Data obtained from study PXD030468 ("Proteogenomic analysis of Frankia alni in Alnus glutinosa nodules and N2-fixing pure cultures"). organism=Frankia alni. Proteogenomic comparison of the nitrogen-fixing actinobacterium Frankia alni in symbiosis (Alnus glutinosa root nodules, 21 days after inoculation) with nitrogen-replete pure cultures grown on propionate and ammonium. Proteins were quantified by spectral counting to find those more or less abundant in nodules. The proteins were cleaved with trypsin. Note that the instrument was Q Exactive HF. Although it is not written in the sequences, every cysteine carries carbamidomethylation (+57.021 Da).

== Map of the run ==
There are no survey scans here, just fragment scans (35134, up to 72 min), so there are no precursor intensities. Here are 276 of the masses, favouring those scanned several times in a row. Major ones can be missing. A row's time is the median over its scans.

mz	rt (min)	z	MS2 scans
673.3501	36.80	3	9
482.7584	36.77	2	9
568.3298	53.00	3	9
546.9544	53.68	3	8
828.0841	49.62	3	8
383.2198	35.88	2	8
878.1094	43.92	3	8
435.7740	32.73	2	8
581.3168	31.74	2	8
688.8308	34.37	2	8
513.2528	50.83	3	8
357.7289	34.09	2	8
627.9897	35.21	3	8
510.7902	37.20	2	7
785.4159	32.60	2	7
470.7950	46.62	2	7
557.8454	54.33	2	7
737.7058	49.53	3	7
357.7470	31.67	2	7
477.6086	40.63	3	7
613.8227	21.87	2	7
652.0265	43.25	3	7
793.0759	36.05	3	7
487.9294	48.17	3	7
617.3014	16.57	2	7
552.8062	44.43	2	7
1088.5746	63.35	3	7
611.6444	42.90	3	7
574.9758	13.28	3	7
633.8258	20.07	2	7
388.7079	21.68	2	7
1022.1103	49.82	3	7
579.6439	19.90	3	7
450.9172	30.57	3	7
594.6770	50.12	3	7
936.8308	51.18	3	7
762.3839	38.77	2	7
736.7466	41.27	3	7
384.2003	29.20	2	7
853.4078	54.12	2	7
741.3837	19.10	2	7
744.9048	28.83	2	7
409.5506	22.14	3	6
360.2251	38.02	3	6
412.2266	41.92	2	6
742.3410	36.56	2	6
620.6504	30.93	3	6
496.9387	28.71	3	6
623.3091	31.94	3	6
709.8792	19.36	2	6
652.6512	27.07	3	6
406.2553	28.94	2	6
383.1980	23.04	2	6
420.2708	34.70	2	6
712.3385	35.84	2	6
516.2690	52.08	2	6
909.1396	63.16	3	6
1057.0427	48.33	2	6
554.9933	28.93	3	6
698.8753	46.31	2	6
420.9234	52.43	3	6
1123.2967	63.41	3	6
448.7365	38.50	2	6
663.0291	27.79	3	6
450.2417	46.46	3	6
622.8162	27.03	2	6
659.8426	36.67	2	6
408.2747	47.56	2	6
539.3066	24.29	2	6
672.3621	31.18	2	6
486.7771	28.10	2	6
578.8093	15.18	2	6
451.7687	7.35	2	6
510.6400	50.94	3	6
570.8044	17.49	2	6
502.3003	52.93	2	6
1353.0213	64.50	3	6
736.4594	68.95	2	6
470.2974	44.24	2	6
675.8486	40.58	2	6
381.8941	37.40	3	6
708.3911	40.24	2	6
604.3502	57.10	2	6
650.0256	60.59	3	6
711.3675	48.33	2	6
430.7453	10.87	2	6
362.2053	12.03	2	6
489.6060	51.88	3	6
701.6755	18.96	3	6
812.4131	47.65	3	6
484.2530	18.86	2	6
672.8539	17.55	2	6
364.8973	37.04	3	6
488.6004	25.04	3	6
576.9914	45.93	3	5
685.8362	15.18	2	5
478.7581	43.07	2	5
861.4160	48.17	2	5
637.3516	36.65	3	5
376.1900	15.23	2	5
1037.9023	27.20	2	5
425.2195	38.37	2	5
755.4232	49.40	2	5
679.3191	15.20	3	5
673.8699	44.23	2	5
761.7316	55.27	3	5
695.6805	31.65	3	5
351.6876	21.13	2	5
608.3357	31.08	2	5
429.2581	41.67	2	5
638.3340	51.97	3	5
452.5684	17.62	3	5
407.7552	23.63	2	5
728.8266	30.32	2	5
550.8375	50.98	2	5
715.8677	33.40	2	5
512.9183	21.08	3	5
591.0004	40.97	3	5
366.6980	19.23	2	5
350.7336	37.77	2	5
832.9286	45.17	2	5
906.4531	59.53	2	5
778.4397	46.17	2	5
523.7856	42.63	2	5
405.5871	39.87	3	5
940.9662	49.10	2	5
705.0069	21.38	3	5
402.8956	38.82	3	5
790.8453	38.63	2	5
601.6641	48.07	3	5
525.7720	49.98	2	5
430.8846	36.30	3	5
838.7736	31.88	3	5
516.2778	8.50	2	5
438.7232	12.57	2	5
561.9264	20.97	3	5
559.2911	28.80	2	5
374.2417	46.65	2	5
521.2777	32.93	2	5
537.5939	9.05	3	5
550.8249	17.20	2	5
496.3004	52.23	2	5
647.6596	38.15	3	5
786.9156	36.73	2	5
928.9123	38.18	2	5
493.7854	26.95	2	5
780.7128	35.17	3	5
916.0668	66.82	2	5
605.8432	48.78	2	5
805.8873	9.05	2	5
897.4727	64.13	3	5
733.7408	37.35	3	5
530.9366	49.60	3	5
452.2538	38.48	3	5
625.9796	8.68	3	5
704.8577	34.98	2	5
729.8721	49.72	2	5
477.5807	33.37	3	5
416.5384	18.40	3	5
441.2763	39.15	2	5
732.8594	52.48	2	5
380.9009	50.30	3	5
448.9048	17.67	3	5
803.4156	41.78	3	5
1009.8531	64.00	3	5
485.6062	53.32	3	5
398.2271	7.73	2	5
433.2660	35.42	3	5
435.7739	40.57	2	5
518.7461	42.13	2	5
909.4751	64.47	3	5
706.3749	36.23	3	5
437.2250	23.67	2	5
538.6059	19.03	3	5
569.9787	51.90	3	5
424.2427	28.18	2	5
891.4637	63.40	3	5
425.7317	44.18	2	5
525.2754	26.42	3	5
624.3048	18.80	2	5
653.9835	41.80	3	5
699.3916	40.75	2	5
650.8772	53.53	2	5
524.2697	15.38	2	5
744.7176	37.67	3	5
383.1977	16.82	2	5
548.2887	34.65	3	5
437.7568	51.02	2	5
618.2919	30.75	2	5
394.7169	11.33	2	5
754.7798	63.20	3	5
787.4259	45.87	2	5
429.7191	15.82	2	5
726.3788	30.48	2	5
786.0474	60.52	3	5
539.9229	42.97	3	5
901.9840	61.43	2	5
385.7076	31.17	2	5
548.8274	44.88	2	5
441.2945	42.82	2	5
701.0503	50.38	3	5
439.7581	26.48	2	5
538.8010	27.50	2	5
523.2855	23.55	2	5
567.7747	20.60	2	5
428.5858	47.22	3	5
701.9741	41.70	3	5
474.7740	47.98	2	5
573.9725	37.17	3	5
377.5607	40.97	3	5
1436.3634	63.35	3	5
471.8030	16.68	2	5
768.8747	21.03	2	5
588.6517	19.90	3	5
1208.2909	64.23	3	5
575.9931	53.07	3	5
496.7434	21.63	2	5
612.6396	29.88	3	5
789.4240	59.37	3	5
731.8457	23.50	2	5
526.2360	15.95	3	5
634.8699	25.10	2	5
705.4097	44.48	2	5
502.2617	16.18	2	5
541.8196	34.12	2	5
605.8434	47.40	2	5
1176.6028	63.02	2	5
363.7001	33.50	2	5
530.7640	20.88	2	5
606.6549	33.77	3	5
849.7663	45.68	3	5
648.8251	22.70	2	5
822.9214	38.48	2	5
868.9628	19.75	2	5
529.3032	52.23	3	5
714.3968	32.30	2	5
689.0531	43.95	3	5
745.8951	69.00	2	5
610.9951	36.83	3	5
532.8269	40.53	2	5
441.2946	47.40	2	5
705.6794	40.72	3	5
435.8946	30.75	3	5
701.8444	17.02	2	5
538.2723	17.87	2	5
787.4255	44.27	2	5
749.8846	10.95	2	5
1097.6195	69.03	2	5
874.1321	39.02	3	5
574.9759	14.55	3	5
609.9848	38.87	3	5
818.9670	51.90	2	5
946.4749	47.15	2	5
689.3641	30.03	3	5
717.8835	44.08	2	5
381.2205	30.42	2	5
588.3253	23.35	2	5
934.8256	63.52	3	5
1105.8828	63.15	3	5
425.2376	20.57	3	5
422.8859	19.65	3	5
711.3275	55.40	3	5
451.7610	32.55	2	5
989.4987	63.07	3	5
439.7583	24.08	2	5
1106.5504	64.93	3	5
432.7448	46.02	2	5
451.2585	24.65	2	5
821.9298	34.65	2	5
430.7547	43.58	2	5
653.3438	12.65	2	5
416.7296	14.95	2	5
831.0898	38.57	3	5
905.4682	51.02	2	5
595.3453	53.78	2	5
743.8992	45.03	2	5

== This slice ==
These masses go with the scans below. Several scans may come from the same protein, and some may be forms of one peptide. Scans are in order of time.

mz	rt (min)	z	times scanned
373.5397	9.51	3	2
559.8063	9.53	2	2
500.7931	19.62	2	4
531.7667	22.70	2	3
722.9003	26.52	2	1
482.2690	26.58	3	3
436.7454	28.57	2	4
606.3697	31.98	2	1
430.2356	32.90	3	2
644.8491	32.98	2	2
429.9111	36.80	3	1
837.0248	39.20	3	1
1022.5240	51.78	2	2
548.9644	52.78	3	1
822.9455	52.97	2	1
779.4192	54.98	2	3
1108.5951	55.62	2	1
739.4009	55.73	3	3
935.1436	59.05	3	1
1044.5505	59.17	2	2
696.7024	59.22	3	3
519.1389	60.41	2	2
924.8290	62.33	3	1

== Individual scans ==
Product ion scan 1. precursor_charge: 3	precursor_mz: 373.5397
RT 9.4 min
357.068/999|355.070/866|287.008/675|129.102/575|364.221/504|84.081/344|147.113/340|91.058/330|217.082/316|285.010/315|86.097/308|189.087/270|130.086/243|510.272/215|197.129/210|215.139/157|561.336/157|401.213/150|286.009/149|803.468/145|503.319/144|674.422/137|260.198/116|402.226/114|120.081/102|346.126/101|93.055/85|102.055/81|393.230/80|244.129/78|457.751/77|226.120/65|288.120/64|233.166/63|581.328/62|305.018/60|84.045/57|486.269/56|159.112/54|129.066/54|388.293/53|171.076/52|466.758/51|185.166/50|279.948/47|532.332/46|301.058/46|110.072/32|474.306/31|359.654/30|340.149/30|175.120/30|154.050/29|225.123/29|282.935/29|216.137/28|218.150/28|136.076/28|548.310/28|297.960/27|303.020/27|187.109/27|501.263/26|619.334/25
Interpretation: VSEELSKQAK, almost certain
Fragment matches: 84.045 (imm. E-H2O), 84.081 (imm. K-NH3), 86.097 (imm. L/I), 102.055 (imm. E), 129.102 (y1-H2O), 130.086 (y1-NH3), 147.113 (y1), 159.112 (a2), 187.109 (b2), 218.150 (y2), 393.230 (y7-H2O++), 457.751 (y8-H2O++), 466.758 (y8++), 474.306 (y4), 501.263 (y9-H2O++), 510.272 (y9++), 561.336 (y5), 674.422 (y6), 803.468 (y7)

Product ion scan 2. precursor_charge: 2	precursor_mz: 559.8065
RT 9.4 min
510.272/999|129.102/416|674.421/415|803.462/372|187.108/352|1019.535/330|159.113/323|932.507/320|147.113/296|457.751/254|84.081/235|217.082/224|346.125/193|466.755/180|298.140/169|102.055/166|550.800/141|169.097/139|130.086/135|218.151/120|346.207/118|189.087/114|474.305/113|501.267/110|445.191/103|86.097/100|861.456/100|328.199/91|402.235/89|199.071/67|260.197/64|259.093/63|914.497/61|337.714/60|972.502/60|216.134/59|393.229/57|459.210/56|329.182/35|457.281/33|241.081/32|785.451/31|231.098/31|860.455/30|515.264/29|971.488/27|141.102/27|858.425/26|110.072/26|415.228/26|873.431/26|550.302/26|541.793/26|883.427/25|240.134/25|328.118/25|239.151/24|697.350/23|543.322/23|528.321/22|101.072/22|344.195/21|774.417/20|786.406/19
The same neutral mass as scan 1, at another charge and at about the same time. Recurring here: scan 1's b2, y1, y2, y4, y6, y7, y8++ and y9++.
Interpretation: VSEELSKQAK, almost certain
Fragment matches: 84.081 (imm. K-NH3), 86.097 (imm. L/I), 101.072 (imm. Q), 102.055 (imm. E), 129.102 (y1-H2O), 130.086 (y1-NH3), 147.113 (y1), 159.113 (a2), 169.097 (b2-H2O), 187.108 (b2), 189.087 (internal SE-CO), 199.071 (internal SE-H2O), 216.134 (internal SK), 217.082 (internal SE), 218.151 (y2), 231.098 (internal EE-CO), 241.081 (internal EE-H2O), 259.093 (internal EE), 298.140 (b3-H2O), 328.199 (y3-H2O), 329.182 (y3-NH3), 337.714 (y6++), 344.195 (internal SKQ), 346.125 (internal SEE), 346.207 (y3), 393.229 (y7-H2O++), 402.235 (y7++), 415.228 (internal SKQA), 445.191 (b4), 457.281 (y4-NH3), 457.751 (y8-H2O++), 459.210 (internal SEEL), 466.755 (y8++), 474.305 (y4), 501.267 (y9-H2O++), 510.272 (y9++), 543.322 (y5-H2O), 550.800 (precursor-H2O++), 674.421 (y6), 785.451 (y7-H2O), 803.462 (y7), 914.497 (y8-H2O), 932.507 (y8), 972.502 (b9), 1019.535 (y9)

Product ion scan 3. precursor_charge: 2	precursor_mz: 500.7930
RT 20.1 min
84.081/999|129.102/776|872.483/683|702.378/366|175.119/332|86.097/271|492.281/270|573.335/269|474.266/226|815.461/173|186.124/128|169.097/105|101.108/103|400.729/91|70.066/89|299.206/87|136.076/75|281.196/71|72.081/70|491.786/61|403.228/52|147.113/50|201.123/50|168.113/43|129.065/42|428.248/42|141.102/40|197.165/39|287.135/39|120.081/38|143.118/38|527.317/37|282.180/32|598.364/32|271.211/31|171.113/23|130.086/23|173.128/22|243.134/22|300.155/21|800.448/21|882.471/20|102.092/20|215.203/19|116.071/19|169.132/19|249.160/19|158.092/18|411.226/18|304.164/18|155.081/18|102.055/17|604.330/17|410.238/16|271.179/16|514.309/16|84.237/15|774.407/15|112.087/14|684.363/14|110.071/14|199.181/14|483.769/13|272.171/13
Interpretation: KGIEVAVER, almost certain
Fragment matches: 72.081 (imm. V), 84.081 (imm. K-NH3), 86.097 (imm. L/I), 101.108 (a1), 102.055 (imm. E), 112.087 (imm. R-NH3), 143.118 (internal GI-CO), 158.092 (y1-NH3), 168.113 (b2-H2O), 169.097 (b2-NH3), 171.113 (internal GI), 175.119 (y1), 186.124 (b2), 243.134 (internal IE), 271.211 (a3), 281.196 (b3-H2O), 282.180 (b3-NH3), 287.135 (y2-NH3), 299.206 (b3), 300.155 (internal GIE), 304.164 (y2), 403.228 (y3), 410.238 (b4-H2O), 411.226 (b4-NH3), 428.248 (b4), 474.266 (y4), 491.786 (precursor-H2O++), 492.281 (precursor-NH3++), 527.317 (b5), 573.335 (y5), 684.363 (y6-H2O), 702.378 (y6), 815.461 (y7), 872.483 (y8)

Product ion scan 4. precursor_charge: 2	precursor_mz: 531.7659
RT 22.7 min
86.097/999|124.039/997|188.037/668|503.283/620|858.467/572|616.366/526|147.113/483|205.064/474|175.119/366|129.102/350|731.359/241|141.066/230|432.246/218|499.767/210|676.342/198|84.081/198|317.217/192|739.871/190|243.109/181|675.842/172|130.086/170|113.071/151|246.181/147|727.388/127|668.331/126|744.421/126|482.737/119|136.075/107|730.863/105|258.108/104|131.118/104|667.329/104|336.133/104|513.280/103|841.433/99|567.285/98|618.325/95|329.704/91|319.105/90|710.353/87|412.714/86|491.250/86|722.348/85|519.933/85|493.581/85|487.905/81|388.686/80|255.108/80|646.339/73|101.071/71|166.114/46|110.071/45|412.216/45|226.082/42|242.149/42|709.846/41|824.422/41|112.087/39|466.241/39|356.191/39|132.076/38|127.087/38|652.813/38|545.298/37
Interpretation: GM[Oxidation]NQLADAVK, almost certain
Fragment matches: 84.081 (imm. K-NH3), 86.097 (imm. L/I), 101.071 (imm. Q), 129.102 (y1-H2O), 130.086 (y1-NH3), 141.066 (b2-CH4SO), 147.113 (y1), 205.064 (b2), 242.149 (internal QL), 243.109 (internal NQ), 246.181 (y2), 255.108 (b3-CH4SO), 258.108 (internal ADA), 317.217 (y3), 319.105 (b3), 356.191 (internal NQL), 432.246 (y4), 499.767 (precursor-CH4SO++), 503.283 (y5), 567.285 (b6-CH4SO), 616.366 (y6), 727.388 (y7-NH3), 744.421 (y7), 841.433 (y8-NH3), 858.467 (y8)

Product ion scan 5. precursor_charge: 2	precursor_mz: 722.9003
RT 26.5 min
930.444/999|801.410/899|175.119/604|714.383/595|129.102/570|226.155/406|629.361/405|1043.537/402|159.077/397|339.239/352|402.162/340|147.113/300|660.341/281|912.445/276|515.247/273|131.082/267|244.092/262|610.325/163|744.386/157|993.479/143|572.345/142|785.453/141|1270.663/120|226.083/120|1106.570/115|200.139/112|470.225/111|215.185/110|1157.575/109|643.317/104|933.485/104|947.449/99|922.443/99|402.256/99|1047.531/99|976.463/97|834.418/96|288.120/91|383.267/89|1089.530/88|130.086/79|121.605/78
Interpretation: PKIIAFDEEARR, almost certain
Fragment matches: 175.119 (y1), 226.155 (b2), 339.239 (b3), 402.256 (y3), 610.325 (y10++), 643.317 (y5-NH3), 660.341 (y5), 714.383 (precursor-NH3++), 785.453 (b7), 922.443 (y7), 993.479 (y8), 1043.537 (b9), 1089.530 (y9-NH3), 1106.570 (y9), 1270.663 (b11)

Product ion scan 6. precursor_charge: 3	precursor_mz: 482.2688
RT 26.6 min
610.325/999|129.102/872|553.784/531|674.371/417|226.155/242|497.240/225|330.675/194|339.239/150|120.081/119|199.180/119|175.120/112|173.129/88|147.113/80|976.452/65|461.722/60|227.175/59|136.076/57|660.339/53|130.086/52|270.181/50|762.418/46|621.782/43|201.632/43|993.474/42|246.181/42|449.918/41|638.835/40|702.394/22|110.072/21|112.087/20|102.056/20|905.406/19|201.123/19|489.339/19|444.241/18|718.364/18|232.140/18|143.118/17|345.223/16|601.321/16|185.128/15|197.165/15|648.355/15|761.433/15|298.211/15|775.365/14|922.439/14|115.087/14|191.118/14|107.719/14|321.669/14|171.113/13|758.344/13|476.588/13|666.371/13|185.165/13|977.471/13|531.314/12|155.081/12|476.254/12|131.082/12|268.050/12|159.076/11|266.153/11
The same neutral mass as scan 5, at another charge and at about the same time. Shared peaks include that scan's b2, b3, y1, y5, y7, y8 and y10++.
Interpretation: PKIIAFDEEARR, almost certain
Fragment matches: 102.056 (imm. E), 112.087 (imm. R-NH3), 120.081 (imm. F), 175.120 (y1), 185.128 (internal IA), 199.180 (internal II-CO), 201.632 (y3++), 226.155 (b2), 227.175 (internal II), 266.153 (y4++), 298.211 (internal IIA), 321.669 (y5-H2O++), 330.675 (y5++), 339.239 (b3), 449.918 (y11+++), 461.722 (y7++), 476.588 (precursor-NH3+++), 497.240 (y8++), 553.784 (y9++), 601.321 (y10-H2O++), 610.325 (y10++), 660.339 (y5), 674.371 (y11++), 758.344 (y6-NH3), 775.365 (y6), 905.406 (y7-NH3), 922.439 (y7), 976.452 (y8-NH3), 993.474 (y8)

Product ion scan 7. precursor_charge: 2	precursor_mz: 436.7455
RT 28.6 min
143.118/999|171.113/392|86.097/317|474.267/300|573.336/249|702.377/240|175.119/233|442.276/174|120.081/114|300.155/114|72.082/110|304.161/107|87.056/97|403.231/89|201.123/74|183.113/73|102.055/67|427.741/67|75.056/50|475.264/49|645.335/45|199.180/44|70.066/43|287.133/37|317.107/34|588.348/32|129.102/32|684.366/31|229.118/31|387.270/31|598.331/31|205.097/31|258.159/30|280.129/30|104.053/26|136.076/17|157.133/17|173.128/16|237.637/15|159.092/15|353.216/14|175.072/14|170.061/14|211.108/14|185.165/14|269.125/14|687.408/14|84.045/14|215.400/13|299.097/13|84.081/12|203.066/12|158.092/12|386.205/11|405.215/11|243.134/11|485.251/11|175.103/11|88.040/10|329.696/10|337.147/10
Against scan 3, this peptide measures about 128.10 Da lighter. The peaks in common include scan 3's y1, y2, y3, y4, y5 and y6. Shifted by that mass: scan 3's b3 to 171.113 (b2 here), b4 to 300.155 (b3 here).
Interpretation: GIEVAVER, almost certain
Fragment matches: 72.082 (imm. V), 84.045 (imm. E-H2O), 86.097 (imm. L/I), 102.055 (imm. E), 143.118 (a2), 158.092 (y1-NH3), 171.113 (b2), 175.119 (y1), 201.123 (internal EV-CO), 211.108 (internal EV-H2O), 229.118 (internal EV), 237.637 (y4++), 243.134 (internal IE), 287.133 (y2-NH3), 300.155 (b3), 304.161 (y2), 386.205 (y3-NH3), 403.231 (y3), 427.741 (precursor-H2O++), 474.267 (y4), 573.336 (y5), 684.366 (y6-H2O), 702.377 (y6)

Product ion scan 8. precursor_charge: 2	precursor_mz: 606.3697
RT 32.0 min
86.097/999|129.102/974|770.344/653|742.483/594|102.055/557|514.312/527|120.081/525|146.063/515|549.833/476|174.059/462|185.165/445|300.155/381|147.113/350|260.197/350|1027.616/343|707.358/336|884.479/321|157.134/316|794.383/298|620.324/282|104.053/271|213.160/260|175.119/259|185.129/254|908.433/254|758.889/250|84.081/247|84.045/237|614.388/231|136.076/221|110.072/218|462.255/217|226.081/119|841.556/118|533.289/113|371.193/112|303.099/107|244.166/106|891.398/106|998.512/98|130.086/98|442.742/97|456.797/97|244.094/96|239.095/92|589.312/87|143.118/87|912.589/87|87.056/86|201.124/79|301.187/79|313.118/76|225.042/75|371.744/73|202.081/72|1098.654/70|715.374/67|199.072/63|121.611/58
Interpretation: LADAVKVTLGPK, almost certain
Fragment matches: 84.081 (imm. K-NH3), 86.097 (imm. L/I), 129.102 (y1-H2O), 130.086 (y1-NH3), 147.113 (y1), 157.134 (a2), 185.129 (b2), 244.166 (y2), 300.155 (b3), 301.187 (y3), 371.193 (b4), 371.744 (y7++), 456.797 (y9++), 514.312 (y10++), 549.833 (y11++), 614.388 (y6), 742.483 (y7), 841.556 (y8), 912.589 (y9), 1027.616 (y10), 1098.654 (y11)

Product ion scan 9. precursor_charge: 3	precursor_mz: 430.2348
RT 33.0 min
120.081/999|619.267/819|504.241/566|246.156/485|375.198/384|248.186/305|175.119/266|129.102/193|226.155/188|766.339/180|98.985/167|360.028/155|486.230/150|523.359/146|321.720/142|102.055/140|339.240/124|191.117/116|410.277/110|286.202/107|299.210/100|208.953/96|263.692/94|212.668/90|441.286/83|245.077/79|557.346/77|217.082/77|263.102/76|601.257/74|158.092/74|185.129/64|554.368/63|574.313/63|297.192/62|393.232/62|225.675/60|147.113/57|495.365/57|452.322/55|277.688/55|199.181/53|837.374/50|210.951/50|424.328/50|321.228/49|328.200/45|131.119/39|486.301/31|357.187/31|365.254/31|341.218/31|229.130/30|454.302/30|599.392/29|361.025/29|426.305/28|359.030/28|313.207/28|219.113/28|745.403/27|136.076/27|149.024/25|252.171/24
Relative to scan 6, this peptide measures about 156.10 Da lighter. Recurring here: scan 6's b2, b3 and y1. Shifted by that mass: that scan's y5 to 504.241 (y4 here), y6 to 619.267 (y5 here), y7 to 766.339 (y6 here), y8 to 837.374 (y7 here).
Interpretation: PKIIAFDEEAR, almost certain
Fragment matches: 102.055 (imm. E), 120.081 (imm. F), 158.092 (y1-NH3), 175.119 (y1), 185.129 (internal IA), 191.117 (internal AF-CO), 217.082 (internal DE-CO), 219.113 (internal AF), 226.155 (b2), 229.130 (y2-NH3), 245.077 (internal DE), 246.156 (y2), 263.102 (internal FD), 321.228 (b3-H2O), 339.240 (b3), 357.187 (y3-H2O), 375.198 (y3), 393.232 (b7++), 424.328 (a4), 426.305 (internal KIIA), 452.322 (b4), 486.230 (y4-H2O), 495.365 (a5), 504.241 (y4), 523.359 (b5), 601.257 (y5-H2O), 619.267 (y5), 766.339 (y6), 837.374 (y7)

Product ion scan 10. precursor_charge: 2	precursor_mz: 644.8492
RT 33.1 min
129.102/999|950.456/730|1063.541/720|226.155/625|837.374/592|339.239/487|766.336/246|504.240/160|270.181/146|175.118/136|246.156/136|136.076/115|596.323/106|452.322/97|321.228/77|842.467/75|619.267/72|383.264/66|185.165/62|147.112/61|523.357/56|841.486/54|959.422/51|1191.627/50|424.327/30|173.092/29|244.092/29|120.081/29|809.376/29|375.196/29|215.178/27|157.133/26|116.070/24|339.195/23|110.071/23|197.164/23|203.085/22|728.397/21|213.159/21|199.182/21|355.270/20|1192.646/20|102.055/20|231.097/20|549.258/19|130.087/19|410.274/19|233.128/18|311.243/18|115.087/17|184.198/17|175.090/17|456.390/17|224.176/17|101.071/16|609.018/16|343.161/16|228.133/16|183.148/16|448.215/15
The same neutral mass as scan 9, in a different charge state and at about the same time. The peaks in common include scan 9's b5, y1, y2, y3, y4, y5, y6 and y7.
Interpretation: PKIIAFDEEAR, almost certain
Fragment matches: 102.055 (imm. E), 120.081 (imm. F), 175.118 (y1), 226.155 (b2), 246.156 (y2), 311.243 (a3), 321.228 (b3-H2O), 339.239 (b3), 355.270 (internal KII), 375.196 (y3), 424.327 (a4), 452.322 (b4), 504.240 (y4), 523.357 (b5), 596.323 (y10++), 619.267 (y5), 766.336 (y6), 837.374 (y7), 950.456 (y8), 1063.541 (y9), 1191.627 (y10)

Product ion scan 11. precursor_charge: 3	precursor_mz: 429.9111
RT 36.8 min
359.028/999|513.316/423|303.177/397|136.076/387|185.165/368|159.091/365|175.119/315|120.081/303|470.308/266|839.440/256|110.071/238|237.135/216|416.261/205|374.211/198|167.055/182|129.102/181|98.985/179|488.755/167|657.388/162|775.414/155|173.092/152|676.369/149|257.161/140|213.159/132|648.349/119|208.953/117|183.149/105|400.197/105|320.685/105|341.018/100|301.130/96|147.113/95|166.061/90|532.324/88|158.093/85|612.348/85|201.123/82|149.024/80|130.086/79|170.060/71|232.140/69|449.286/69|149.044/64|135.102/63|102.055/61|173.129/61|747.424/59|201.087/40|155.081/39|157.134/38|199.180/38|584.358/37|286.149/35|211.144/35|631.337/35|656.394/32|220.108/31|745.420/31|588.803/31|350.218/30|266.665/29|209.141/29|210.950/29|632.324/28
Interpretation: no confident match

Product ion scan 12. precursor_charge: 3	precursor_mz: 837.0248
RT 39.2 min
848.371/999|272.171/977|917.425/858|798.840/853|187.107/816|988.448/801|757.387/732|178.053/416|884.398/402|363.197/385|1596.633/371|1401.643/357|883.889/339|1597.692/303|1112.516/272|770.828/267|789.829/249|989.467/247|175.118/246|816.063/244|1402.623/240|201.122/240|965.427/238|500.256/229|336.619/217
Interpretation: SVDDYYAVGSGDEYACGSLHSTR, almost certain
Fragment matches: 175.118 (y1), 187.107 (b2), 201.122 (internal SL), 363.197 (y3), 500.256 (y4), 757.387 (y7), 789.829 (y15-H2O++), 798.840 (y15++), 848.371 (y16++), 883.889 (y17++), 884.398 (y17++ isotope), 917.425 (y8), 965.427 (y18++)

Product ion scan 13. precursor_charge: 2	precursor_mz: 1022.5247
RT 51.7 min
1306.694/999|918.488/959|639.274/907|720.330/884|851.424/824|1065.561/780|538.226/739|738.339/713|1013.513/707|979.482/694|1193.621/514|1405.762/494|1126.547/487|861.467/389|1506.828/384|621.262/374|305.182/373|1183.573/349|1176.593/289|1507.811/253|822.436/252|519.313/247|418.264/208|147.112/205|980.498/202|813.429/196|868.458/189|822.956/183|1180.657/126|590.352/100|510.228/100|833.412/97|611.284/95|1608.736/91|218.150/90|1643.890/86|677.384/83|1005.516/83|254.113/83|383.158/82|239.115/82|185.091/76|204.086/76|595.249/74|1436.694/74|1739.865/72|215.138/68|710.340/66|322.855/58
Interpretation: unassigned

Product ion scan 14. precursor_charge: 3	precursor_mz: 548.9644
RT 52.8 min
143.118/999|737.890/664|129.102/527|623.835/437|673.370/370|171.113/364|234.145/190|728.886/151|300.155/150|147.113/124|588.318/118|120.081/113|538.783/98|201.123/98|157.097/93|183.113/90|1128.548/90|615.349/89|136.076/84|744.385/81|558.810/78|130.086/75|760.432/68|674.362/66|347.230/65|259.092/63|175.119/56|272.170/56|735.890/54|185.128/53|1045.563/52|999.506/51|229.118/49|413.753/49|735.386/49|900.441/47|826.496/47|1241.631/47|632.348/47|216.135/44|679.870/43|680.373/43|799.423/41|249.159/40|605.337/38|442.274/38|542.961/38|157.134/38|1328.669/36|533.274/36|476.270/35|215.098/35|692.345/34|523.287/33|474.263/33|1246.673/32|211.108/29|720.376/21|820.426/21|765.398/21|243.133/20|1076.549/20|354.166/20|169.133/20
Relative to scan 7, the neutral mass is about 772.39 Da heavier. The peaks in common include scan 7's b2 and b3. Moved by the same mass, divided by the ion's charge: that scan's y2 to 1076.549 (y9 here), y4 to 1246.673 (y11 here), y4++ to 623.835 (y11++ here).
Interpretation: GIEVAVERVSEELSK, almost certain
Fragment matches: 129.102 (y1-H2O), 130.086 (y1-NH3), 143.118 (a2), 147.113 (y1), 171.113 (b2), 183.113 (internal LS-H2O), 201.123 (internal LS), 211.108 (internal EV-H2O), 216.135 (y2-H2O), 229.118 (internal EV), 234.145 (y2), 243.133 (internal IE), 259.092 (internal EE), 300.155 (b3), 347.230 (y3), 474.263 (y8++), 476.270 (y4), 538.783 (y9++), 542.961 (precursor-H2O+++), 588.318 (y10++), 623.835 (y11++), 673.370 (y12++), 692.345 (y6), 728.886 (y13-H2O++), 737.890 (y13++), 1076.549 (y9), 1246.673 (y11)

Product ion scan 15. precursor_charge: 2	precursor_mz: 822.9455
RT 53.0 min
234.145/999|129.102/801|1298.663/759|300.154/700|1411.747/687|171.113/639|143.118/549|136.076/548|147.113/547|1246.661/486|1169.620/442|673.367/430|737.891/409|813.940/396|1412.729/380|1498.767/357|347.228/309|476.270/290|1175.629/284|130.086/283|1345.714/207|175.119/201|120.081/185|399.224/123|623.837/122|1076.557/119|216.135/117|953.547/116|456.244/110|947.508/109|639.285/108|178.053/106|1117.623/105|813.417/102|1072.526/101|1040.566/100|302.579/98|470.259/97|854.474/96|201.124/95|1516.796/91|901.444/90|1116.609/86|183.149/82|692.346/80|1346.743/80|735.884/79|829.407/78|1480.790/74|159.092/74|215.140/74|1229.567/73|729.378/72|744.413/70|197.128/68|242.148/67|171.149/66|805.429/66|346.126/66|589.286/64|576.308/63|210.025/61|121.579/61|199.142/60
Same neutral mass as scan 14, at another charge and at about the same time. The peaks in common include scan 14's y3, y4, y6, y9, y11, y11++, y12++ and y13++.
Interpretation: GIEVAVERVSEELSK, almost certain
Fragment matches: 129.102 (y1-H2O), 130.086 (y1-NH3), 143.118 (a2), 147.113 (y1), 171.113 (b2), 201.124 (internal LS), 216.135 (y2-H2O), 234.145 (y2), 300.154 (b3), 346.126 (internal SEE), 347.228 (y3), 399.224 (b4), 470.259 (b5), 476.270 (y4), 576.308 (b11-H2O++), 623.837 (y11++), 673.367 (y12++), 692.346 (y6), 729.378 (y13-NH3++), 737.891 (y13++), 813.940 (precursor-H2O++), 854.474 (b8), 947.508 (y8), 953.547 (b9), 1040.566 (b10), 1076.557 (y9), 1169.620 (b11), 1175.629 (y10), 1246.661 (y11), 1298.663 (b12), 1345.714 (y12), 1411.747 (b13), 1498.767 (b14)

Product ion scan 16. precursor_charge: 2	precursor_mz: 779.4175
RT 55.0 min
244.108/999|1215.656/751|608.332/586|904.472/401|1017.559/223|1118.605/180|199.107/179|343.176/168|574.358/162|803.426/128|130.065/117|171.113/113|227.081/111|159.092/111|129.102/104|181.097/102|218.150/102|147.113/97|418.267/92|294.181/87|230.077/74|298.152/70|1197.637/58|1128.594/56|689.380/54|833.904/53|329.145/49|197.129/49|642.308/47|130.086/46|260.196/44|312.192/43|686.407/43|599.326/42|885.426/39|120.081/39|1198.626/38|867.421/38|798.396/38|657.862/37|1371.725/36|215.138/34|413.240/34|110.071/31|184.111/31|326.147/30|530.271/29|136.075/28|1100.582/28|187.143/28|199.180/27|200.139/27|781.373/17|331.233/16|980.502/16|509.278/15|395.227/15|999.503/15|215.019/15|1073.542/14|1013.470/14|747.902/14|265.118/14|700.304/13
Interpretation: WGVPTITNDGVSIAK, almost certain
Fragment matches: 129.102 (y1-H2O), 130.086 (y1-NH3), 147.113 (y1), 159.092 (imm. W), 171.113 (internal PT-CO), 181.097 (internal PT-H2O), 187.143 (internal TI-CO), 197.129 (internal VP), 199.107 (internal PT), 200.139 (y2-H2O), 215.138 (internal TI), 218.150 (y2), 230.077 (internal ND), 244.108 (b2), 294.181 (internal PTI-H2O), 312.192 (internal PTI), 331.233 (y3), 343.176 (b3), 413.240 (internal PTIT), 418.267 (y4), 509.278 (y10++), 574.358 (y6), 599.326 (y12-H2O++), 608.332 (y12++), 642.308 (internal PTITND), 657.862 (y13++), 689.380 (y7), 803.426 (y8), 904.472 (y9), 1017.559 (y10), 1100.582 (y11-H2O), 1118.605 (y11), 1197.637 (y12-H2O), 1198.626 (y12-NH3), 1215.656 (y12)

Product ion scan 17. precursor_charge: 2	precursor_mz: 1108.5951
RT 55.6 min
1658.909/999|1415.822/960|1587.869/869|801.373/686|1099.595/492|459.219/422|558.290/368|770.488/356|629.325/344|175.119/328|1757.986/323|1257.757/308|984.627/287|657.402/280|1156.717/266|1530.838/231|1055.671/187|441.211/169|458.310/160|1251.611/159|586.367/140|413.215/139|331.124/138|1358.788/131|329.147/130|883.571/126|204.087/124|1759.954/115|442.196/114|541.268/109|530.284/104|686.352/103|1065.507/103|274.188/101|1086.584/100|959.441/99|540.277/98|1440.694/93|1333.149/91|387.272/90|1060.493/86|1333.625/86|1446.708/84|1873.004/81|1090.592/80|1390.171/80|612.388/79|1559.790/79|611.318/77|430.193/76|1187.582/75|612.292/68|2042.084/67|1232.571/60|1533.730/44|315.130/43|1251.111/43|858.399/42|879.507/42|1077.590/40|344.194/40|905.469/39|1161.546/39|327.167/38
Interpretation: KTNDVAGDGTTTATILAQALVR, almost certain
Fragment matches: 175.119 (y1), 274.188 (y2), 327.167 (b3-NH3), 329.147 (internal NDV), 331.124 (internal TND), 344.194 (b3), 387.272 (y3), 430.193 (internal TNDV), 441.211 (b4-H2O), 442.196 (b4-NH3), 458.310 (y4), 459.219 (b4), 540.277 (b5-H2O), 541.268 (b5-NH3), 558.290 (b5), 586.367 (y5), 611.318 (b6-H2O), 612.292 (b6-NH3), 629.325 (b6), 657.402 (y6), 686.352 (b7), 770.488 (y7), 801.373 (b8), 858.399 (b9), 883.571 (y8), 959.441 (b10), 984.627 (y9), 1055.671 (y10), 1060.493 (b11), 1099.595 (precursor-H2O++), 1156.717 (y11), 1161.546 (b12), 1232.571 (b13), 1257.757 (y12), 1333.625 (b14), 1358.788 (y13), 1415.822 (y14), 1446.708 (b15), 1530.838 (y15), 1559.790 (b16), 1587.869 (y16), 1658.909 (y17), 1757.986 (y18), 1873.004 (y19), 2042.084 (b21)

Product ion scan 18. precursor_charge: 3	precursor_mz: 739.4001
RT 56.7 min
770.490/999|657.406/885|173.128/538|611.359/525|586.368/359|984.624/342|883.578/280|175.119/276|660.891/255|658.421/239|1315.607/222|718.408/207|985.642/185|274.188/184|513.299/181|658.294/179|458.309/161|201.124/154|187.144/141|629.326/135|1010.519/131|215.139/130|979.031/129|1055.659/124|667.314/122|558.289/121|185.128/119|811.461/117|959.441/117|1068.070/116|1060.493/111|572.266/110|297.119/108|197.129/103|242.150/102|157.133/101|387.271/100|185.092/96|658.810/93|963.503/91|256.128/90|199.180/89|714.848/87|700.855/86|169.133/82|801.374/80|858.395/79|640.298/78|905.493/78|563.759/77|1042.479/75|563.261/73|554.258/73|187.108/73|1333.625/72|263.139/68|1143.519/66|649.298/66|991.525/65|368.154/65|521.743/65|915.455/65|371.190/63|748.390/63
The same neutral mass as scan 17, at another charge. Recurring here: that scan's y3, y4, y5, y6, y7, y8, y9 and y10.
Interpretation: KTNDVAGDGTTTATILAQALVR, almost certain
Fragment matches: 157.133 (internal LA-CO), 175.119 (y1), 185.128 (internal LA), 187.144 (internal TI-CO), 197.129 (internal TI-H2O), 215.139 (internal TI), 274.188 (y2), 387.271 (y3), 458.309 (y4), 521.743 (b11-H2O++), 558.289 (b5), 572.266 (b12-H2O++), 586.368 (y5), 629.326 (b6), 657.406 (y6), 667.314 (b14++), 714.848 (b15-H2O++), 770.490 (y7), 801.374 (b8), 858.395 (b9), 883.578 (y8), 959.441 (b10), 963.503 (b20-NH3++), 984.624 (y9), 1042.479 (b11-H2O), 1055.659 (y10), 1060.493 (b11), 1143.519 (b12-H2O), 1315.607 (b14-H2O), 1333.625 (b14)

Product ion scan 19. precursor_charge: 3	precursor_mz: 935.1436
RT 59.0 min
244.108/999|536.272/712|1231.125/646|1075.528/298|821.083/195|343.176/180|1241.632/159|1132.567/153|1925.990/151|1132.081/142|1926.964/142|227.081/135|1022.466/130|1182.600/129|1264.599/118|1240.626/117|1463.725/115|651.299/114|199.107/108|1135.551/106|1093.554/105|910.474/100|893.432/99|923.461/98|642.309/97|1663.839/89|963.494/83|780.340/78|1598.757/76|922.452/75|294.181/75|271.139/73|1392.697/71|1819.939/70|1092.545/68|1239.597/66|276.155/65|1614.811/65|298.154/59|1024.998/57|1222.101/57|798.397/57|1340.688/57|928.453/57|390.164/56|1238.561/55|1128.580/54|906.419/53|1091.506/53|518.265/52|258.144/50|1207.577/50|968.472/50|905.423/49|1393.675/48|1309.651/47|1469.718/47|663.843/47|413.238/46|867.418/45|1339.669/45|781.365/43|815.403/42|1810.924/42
Relative to scan 16, this peptide measures about 1245.59 Da heavier. Shared peaks include scan 16's b2 and b3. Moved by the same mass, divided by the ion's charge: that scan's y1 to 1392.697 (y11 here), y2 to 1463.725 (y12 here), y4 to 1663.839 (y14 here), y6 to 1819.939 (y16 here), y10++ to 1132.081 (y20++ here).
Interpretation: WGVPTITNDGVSIAKEIELEDPYEK, almost certain
Fragment matches: 199.107 (internal PT), 244.108 (b2), 258.144 (y2-H2O), 276.155 (y2), 343.176 (b3), 390.164 (internal PYE), 413.238 (internal PTIT), 518.265 (y4-H2O), 536.272 (y4), 642.309 (internal PTITND), 651.299 (y5), 780.340 (y6), 821.083 (y22+++), 893.432 (y7), 910.474 (y16++), 1022.466 (y8), 1024.998 (y18++), 1075.528 (y19++), 1132.081 (y20++), 1135.551 (y9), 1182.600 (y21++), 1222.101 (y22-H2O++), 1231.125 (y22++), 1264.599 (y10), 1340.688 (b13), 1392.697 (y11), 1463.725 (y12), 1663.839 (y14), 1819.939 (y16)

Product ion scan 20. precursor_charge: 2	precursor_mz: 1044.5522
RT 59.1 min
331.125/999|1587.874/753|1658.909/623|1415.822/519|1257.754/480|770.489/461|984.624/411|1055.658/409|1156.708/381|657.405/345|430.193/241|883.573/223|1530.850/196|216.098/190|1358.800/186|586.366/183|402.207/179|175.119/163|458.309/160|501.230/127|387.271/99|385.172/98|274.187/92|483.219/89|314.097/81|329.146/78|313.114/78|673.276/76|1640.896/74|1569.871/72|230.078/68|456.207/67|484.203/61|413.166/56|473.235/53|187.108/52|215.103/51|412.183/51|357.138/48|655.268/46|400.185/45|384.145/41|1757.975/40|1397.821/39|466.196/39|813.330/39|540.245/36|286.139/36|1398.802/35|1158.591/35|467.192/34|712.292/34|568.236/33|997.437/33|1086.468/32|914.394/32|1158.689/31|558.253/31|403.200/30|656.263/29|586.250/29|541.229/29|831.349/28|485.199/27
Compared with scan 17, the neutral mass is about 128.09 Da lighter. Shared peaks include scan 17's y11, y12, y13, y14, y15, y16, y17 and y18. Shifted by that mass: that scan's b4 to 331.125 (b3 here), b5 to 430.193 (b4 here), b6 to 501.230 (b5 here), b7 to 558.253 (b6 here), b8 to 673.276 (b7 here).
Interpretation: TNDVAGDGTTTATILAQALVR, almost certain
Fragment matches: 175.119 (y1), 187.108 (internal DV-CO), 215.103 (internal DV), 216.098 (b2), 230.078 (internal ND), 274.187 (y2), 286.139 (internal DVA), 313.114 (b3-H2O), 314.097 (b3-NH3), 329.146 (internal NDV), 331.125 (b3), 387.271 (y3), 400.185 (internal NDVA), 412.183 (b4-H2O), 413.166 (b4-NH3), 430.193 (b4), 458.309 (y4), 473.235 (a5), 483.219 (b5-H2O), 484.203 (b5-NH3), 501.230 (b5), 540.245 (b6-H2O), 541.229 (b6-NH3), 558.253 (b6), 586.366 (y5), 655.268 (b7-H2O), 657.405 (y6), 673.276 (b7), 712.292 (b8-H2O), 770.489 (y7), 831.349 (b9), 883.573 (y8), 914.394 (b10-H2O), 984.624 (y9), 1055.658 (y10), 1086.468 (b12-H2O), 1156.708 (y11), 1257.754 (y12), 1358.800 (y13), 1397.821 (y14-H2O), 1398.802 (y14-NH3), 1415.822 (y14), 1530.850 (y15), 1569.871 (y16-H2O), 1587.874 (y16), 1640.896 (y17-H2O), 1658.909 (y17), 1757.975 (y18)

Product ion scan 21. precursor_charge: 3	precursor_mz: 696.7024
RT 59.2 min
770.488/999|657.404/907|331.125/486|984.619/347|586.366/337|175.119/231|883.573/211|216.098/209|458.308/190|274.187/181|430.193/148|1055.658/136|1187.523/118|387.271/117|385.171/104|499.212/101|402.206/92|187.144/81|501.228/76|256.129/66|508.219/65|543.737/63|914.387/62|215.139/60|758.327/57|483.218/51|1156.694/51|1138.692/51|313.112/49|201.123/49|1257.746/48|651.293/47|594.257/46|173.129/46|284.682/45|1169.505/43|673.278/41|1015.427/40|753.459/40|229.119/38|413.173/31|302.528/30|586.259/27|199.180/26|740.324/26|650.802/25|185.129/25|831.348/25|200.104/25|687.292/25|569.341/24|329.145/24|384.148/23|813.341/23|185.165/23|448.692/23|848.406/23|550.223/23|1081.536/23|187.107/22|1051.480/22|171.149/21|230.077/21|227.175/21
Same neutral mass as scan 20, in a different charge state and at about the same time. The peaks in common include scan 20's y5, y6, y7, y8, y9, y10, y11 and y12.
Interpretation: TNDVAGDGTTTATILAQALVR, almost certain
Fragment matches: 175.119 (y1), 185.129 (internal LA), 187.144 (internal TI-CO), 199.180 (internal IL-CO), 200.104 (internal AQ), 215.139 (internal TI), 216.098 (b2), 227.175 (internal IL), 230.077 (internal ND), 274.187 (y2), 313.112 (b3-H2O), 329.145 (internal NDV), 331.125 (b3), 387.271 (y3), 430.193 (b4), 458.308 (y4), 483.218 (b5-H2O), 501.228 (b5), 569.341 (y5-NH3), 586.366 (y5), 657.404 (y6), 673.278 (b7), 753.459 (y7-NH3), 770.488 (y7), 813.341 (b9-H2O), 831.348 (b9), 883.573 (y8), 914.387 (b10-H2O), 984.619 (y9), 1015.427 (b11-H2O), 1055.658 (y10), 1138.692 (y11-H2O), 1156.694 (y11), 1187.523 (b13-H2O), 1257.746 (y12)

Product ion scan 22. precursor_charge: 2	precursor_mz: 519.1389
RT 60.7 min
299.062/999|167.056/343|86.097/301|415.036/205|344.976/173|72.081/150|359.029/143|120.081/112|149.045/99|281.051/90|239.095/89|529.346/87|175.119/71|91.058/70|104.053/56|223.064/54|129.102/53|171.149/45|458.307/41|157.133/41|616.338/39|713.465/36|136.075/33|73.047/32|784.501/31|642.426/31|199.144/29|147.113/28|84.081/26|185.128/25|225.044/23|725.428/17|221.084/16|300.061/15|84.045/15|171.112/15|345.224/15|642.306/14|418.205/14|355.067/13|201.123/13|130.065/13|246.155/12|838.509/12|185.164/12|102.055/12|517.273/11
Interpretation: no reliable match

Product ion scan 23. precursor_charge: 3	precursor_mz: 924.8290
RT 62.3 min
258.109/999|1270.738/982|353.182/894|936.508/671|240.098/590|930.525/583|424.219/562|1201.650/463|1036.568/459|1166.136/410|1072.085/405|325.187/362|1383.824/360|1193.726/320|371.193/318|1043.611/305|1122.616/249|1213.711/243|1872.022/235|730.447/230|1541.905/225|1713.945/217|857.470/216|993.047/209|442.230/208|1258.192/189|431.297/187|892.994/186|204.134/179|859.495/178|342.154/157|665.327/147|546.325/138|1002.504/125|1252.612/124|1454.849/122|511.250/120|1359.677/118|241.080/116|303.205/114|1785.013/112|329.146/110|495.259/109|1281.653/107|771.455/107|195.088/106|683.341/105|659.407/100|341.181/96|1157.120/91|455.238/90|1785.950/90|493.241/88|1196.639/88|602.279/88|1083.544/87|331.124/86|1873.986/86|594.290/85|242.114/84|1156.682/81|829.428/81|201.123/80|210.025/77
Interpretation: EQIASTASISAGDSAIGGLIAEALDKVGK, almost certain
Fragment matches: 201.123 (internal SI), 204.134 (y2), 240.098 (b2-H2O), 241.080 (b2-NH3), 258.109 (b2), 303.205 (y3), 331.124 (internal SAGD), 353.182 (b3-H2O), 371.193 (b3), 424.219 (b4-H2O), 431.297 (y4), 442.230 (b4), 511.250 (b5-H2O), 546.325 (y5), 659.407 (y6), 683.341 (b7-H2O), 730.447 (y7), 771.455 (y16++), 857.470 (y18++), 859.495 (y8), 892.994 (y19++), 930.525 (y9), 936.508 (y20++), 993.047 (y21++), 1036.568 (y22++), 1043.611 (y10), 1072.085 (y23++), 1122.616 (y24++), 1156.682 (y11), 1157.120 (y25-H2O++), 1166.136 (y25++), 1201.650 (y26++), 1213.711 (y12), 1258.192 (y27++), 1270.738 (y13), 1383.824 (y14), 1454.849 (y15), 1541.905 (y16), 1713.945 (y18), 1872.022 (y20)

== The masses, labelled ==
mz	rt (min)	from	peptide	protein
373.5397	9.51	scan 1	VSEELSKQAK	groEL4 (or a close relative)
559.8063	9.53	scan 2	VSEELSKQAK	groEL4 (or a close relative)
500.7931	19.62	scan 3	KGIEVAVER	groEL4 (or a close relative)
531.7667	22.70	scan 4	GM[Oxidation]NQLADAVK	groEL4
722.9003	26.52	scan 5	PKIIAFDEEARR	groEL4
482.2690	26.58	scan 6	PKIIAFDEEARR	groEL4
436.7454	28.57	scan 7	GIEVAVER	groEL4 (or a close relative)
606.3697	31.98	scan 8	LADAVKVTLGPK	groEL4 (or a close relative)
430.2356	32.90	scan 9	PKIIAFDEEAR	groEL4
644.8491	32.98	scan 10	PKIIAFDEEAR	groEL4
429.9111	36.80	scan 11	unknown	-
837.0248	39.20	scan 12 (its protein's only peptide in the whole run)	SVDDYYAVGSGDEYACGSLHSTR	ATP-dependent protease HslVU (ClpYQ), peptidase subunit (Q0RHA7) (rests on one peptide)
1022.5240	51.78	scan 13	unknown	-
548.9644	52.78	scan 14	GIEVAVERVSEELSK	groEL4 (or a close relative)
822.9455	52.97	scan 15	GIEVAVERVSEELSK	groEL4 (or a close relative)
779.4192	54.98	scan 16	WGVPTITNDGVSIAK	groEL4 (or a close relative)
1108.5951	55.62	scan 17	KTNDVAGDGTTTATILAQALVR	groEL4 (or a close relative)
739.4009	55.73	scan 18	KTNDVAGDGTTTATILAQALVR	groEL4 (or a close relative)
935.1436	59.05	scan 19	WGVPTITNDGVSIAKEIELEDPYEK	groEL4 (or a close relative)
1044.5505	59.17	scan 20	TNDVAGDGTTTATILAQALVR	groEL4 (or a close relative)
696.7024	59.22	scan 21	TNDVAGDGTTTATILAQALVR	groEL4 (or a close relative)
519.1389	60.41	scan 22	unknown	-
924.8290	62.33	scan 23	EQIASTASISAGDSAIGGLIAEALDKVGK	groEL4 (or a close relative)

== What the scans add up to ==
- Scans 1, 2, 3, 4, 5, 6, 7, 8, 9, 10, 14, 15, 16, 17, 18, 19, 20, 21 and 23: 13 peptides of Chaperonin GroEL 4 (groEL4, Q0RB64). These scans cover residues 2-13, 18-33, 43-67, 79-100, 117-135 and 141-169 of its 540 residues. 10 of the peptides could also come from a close relative.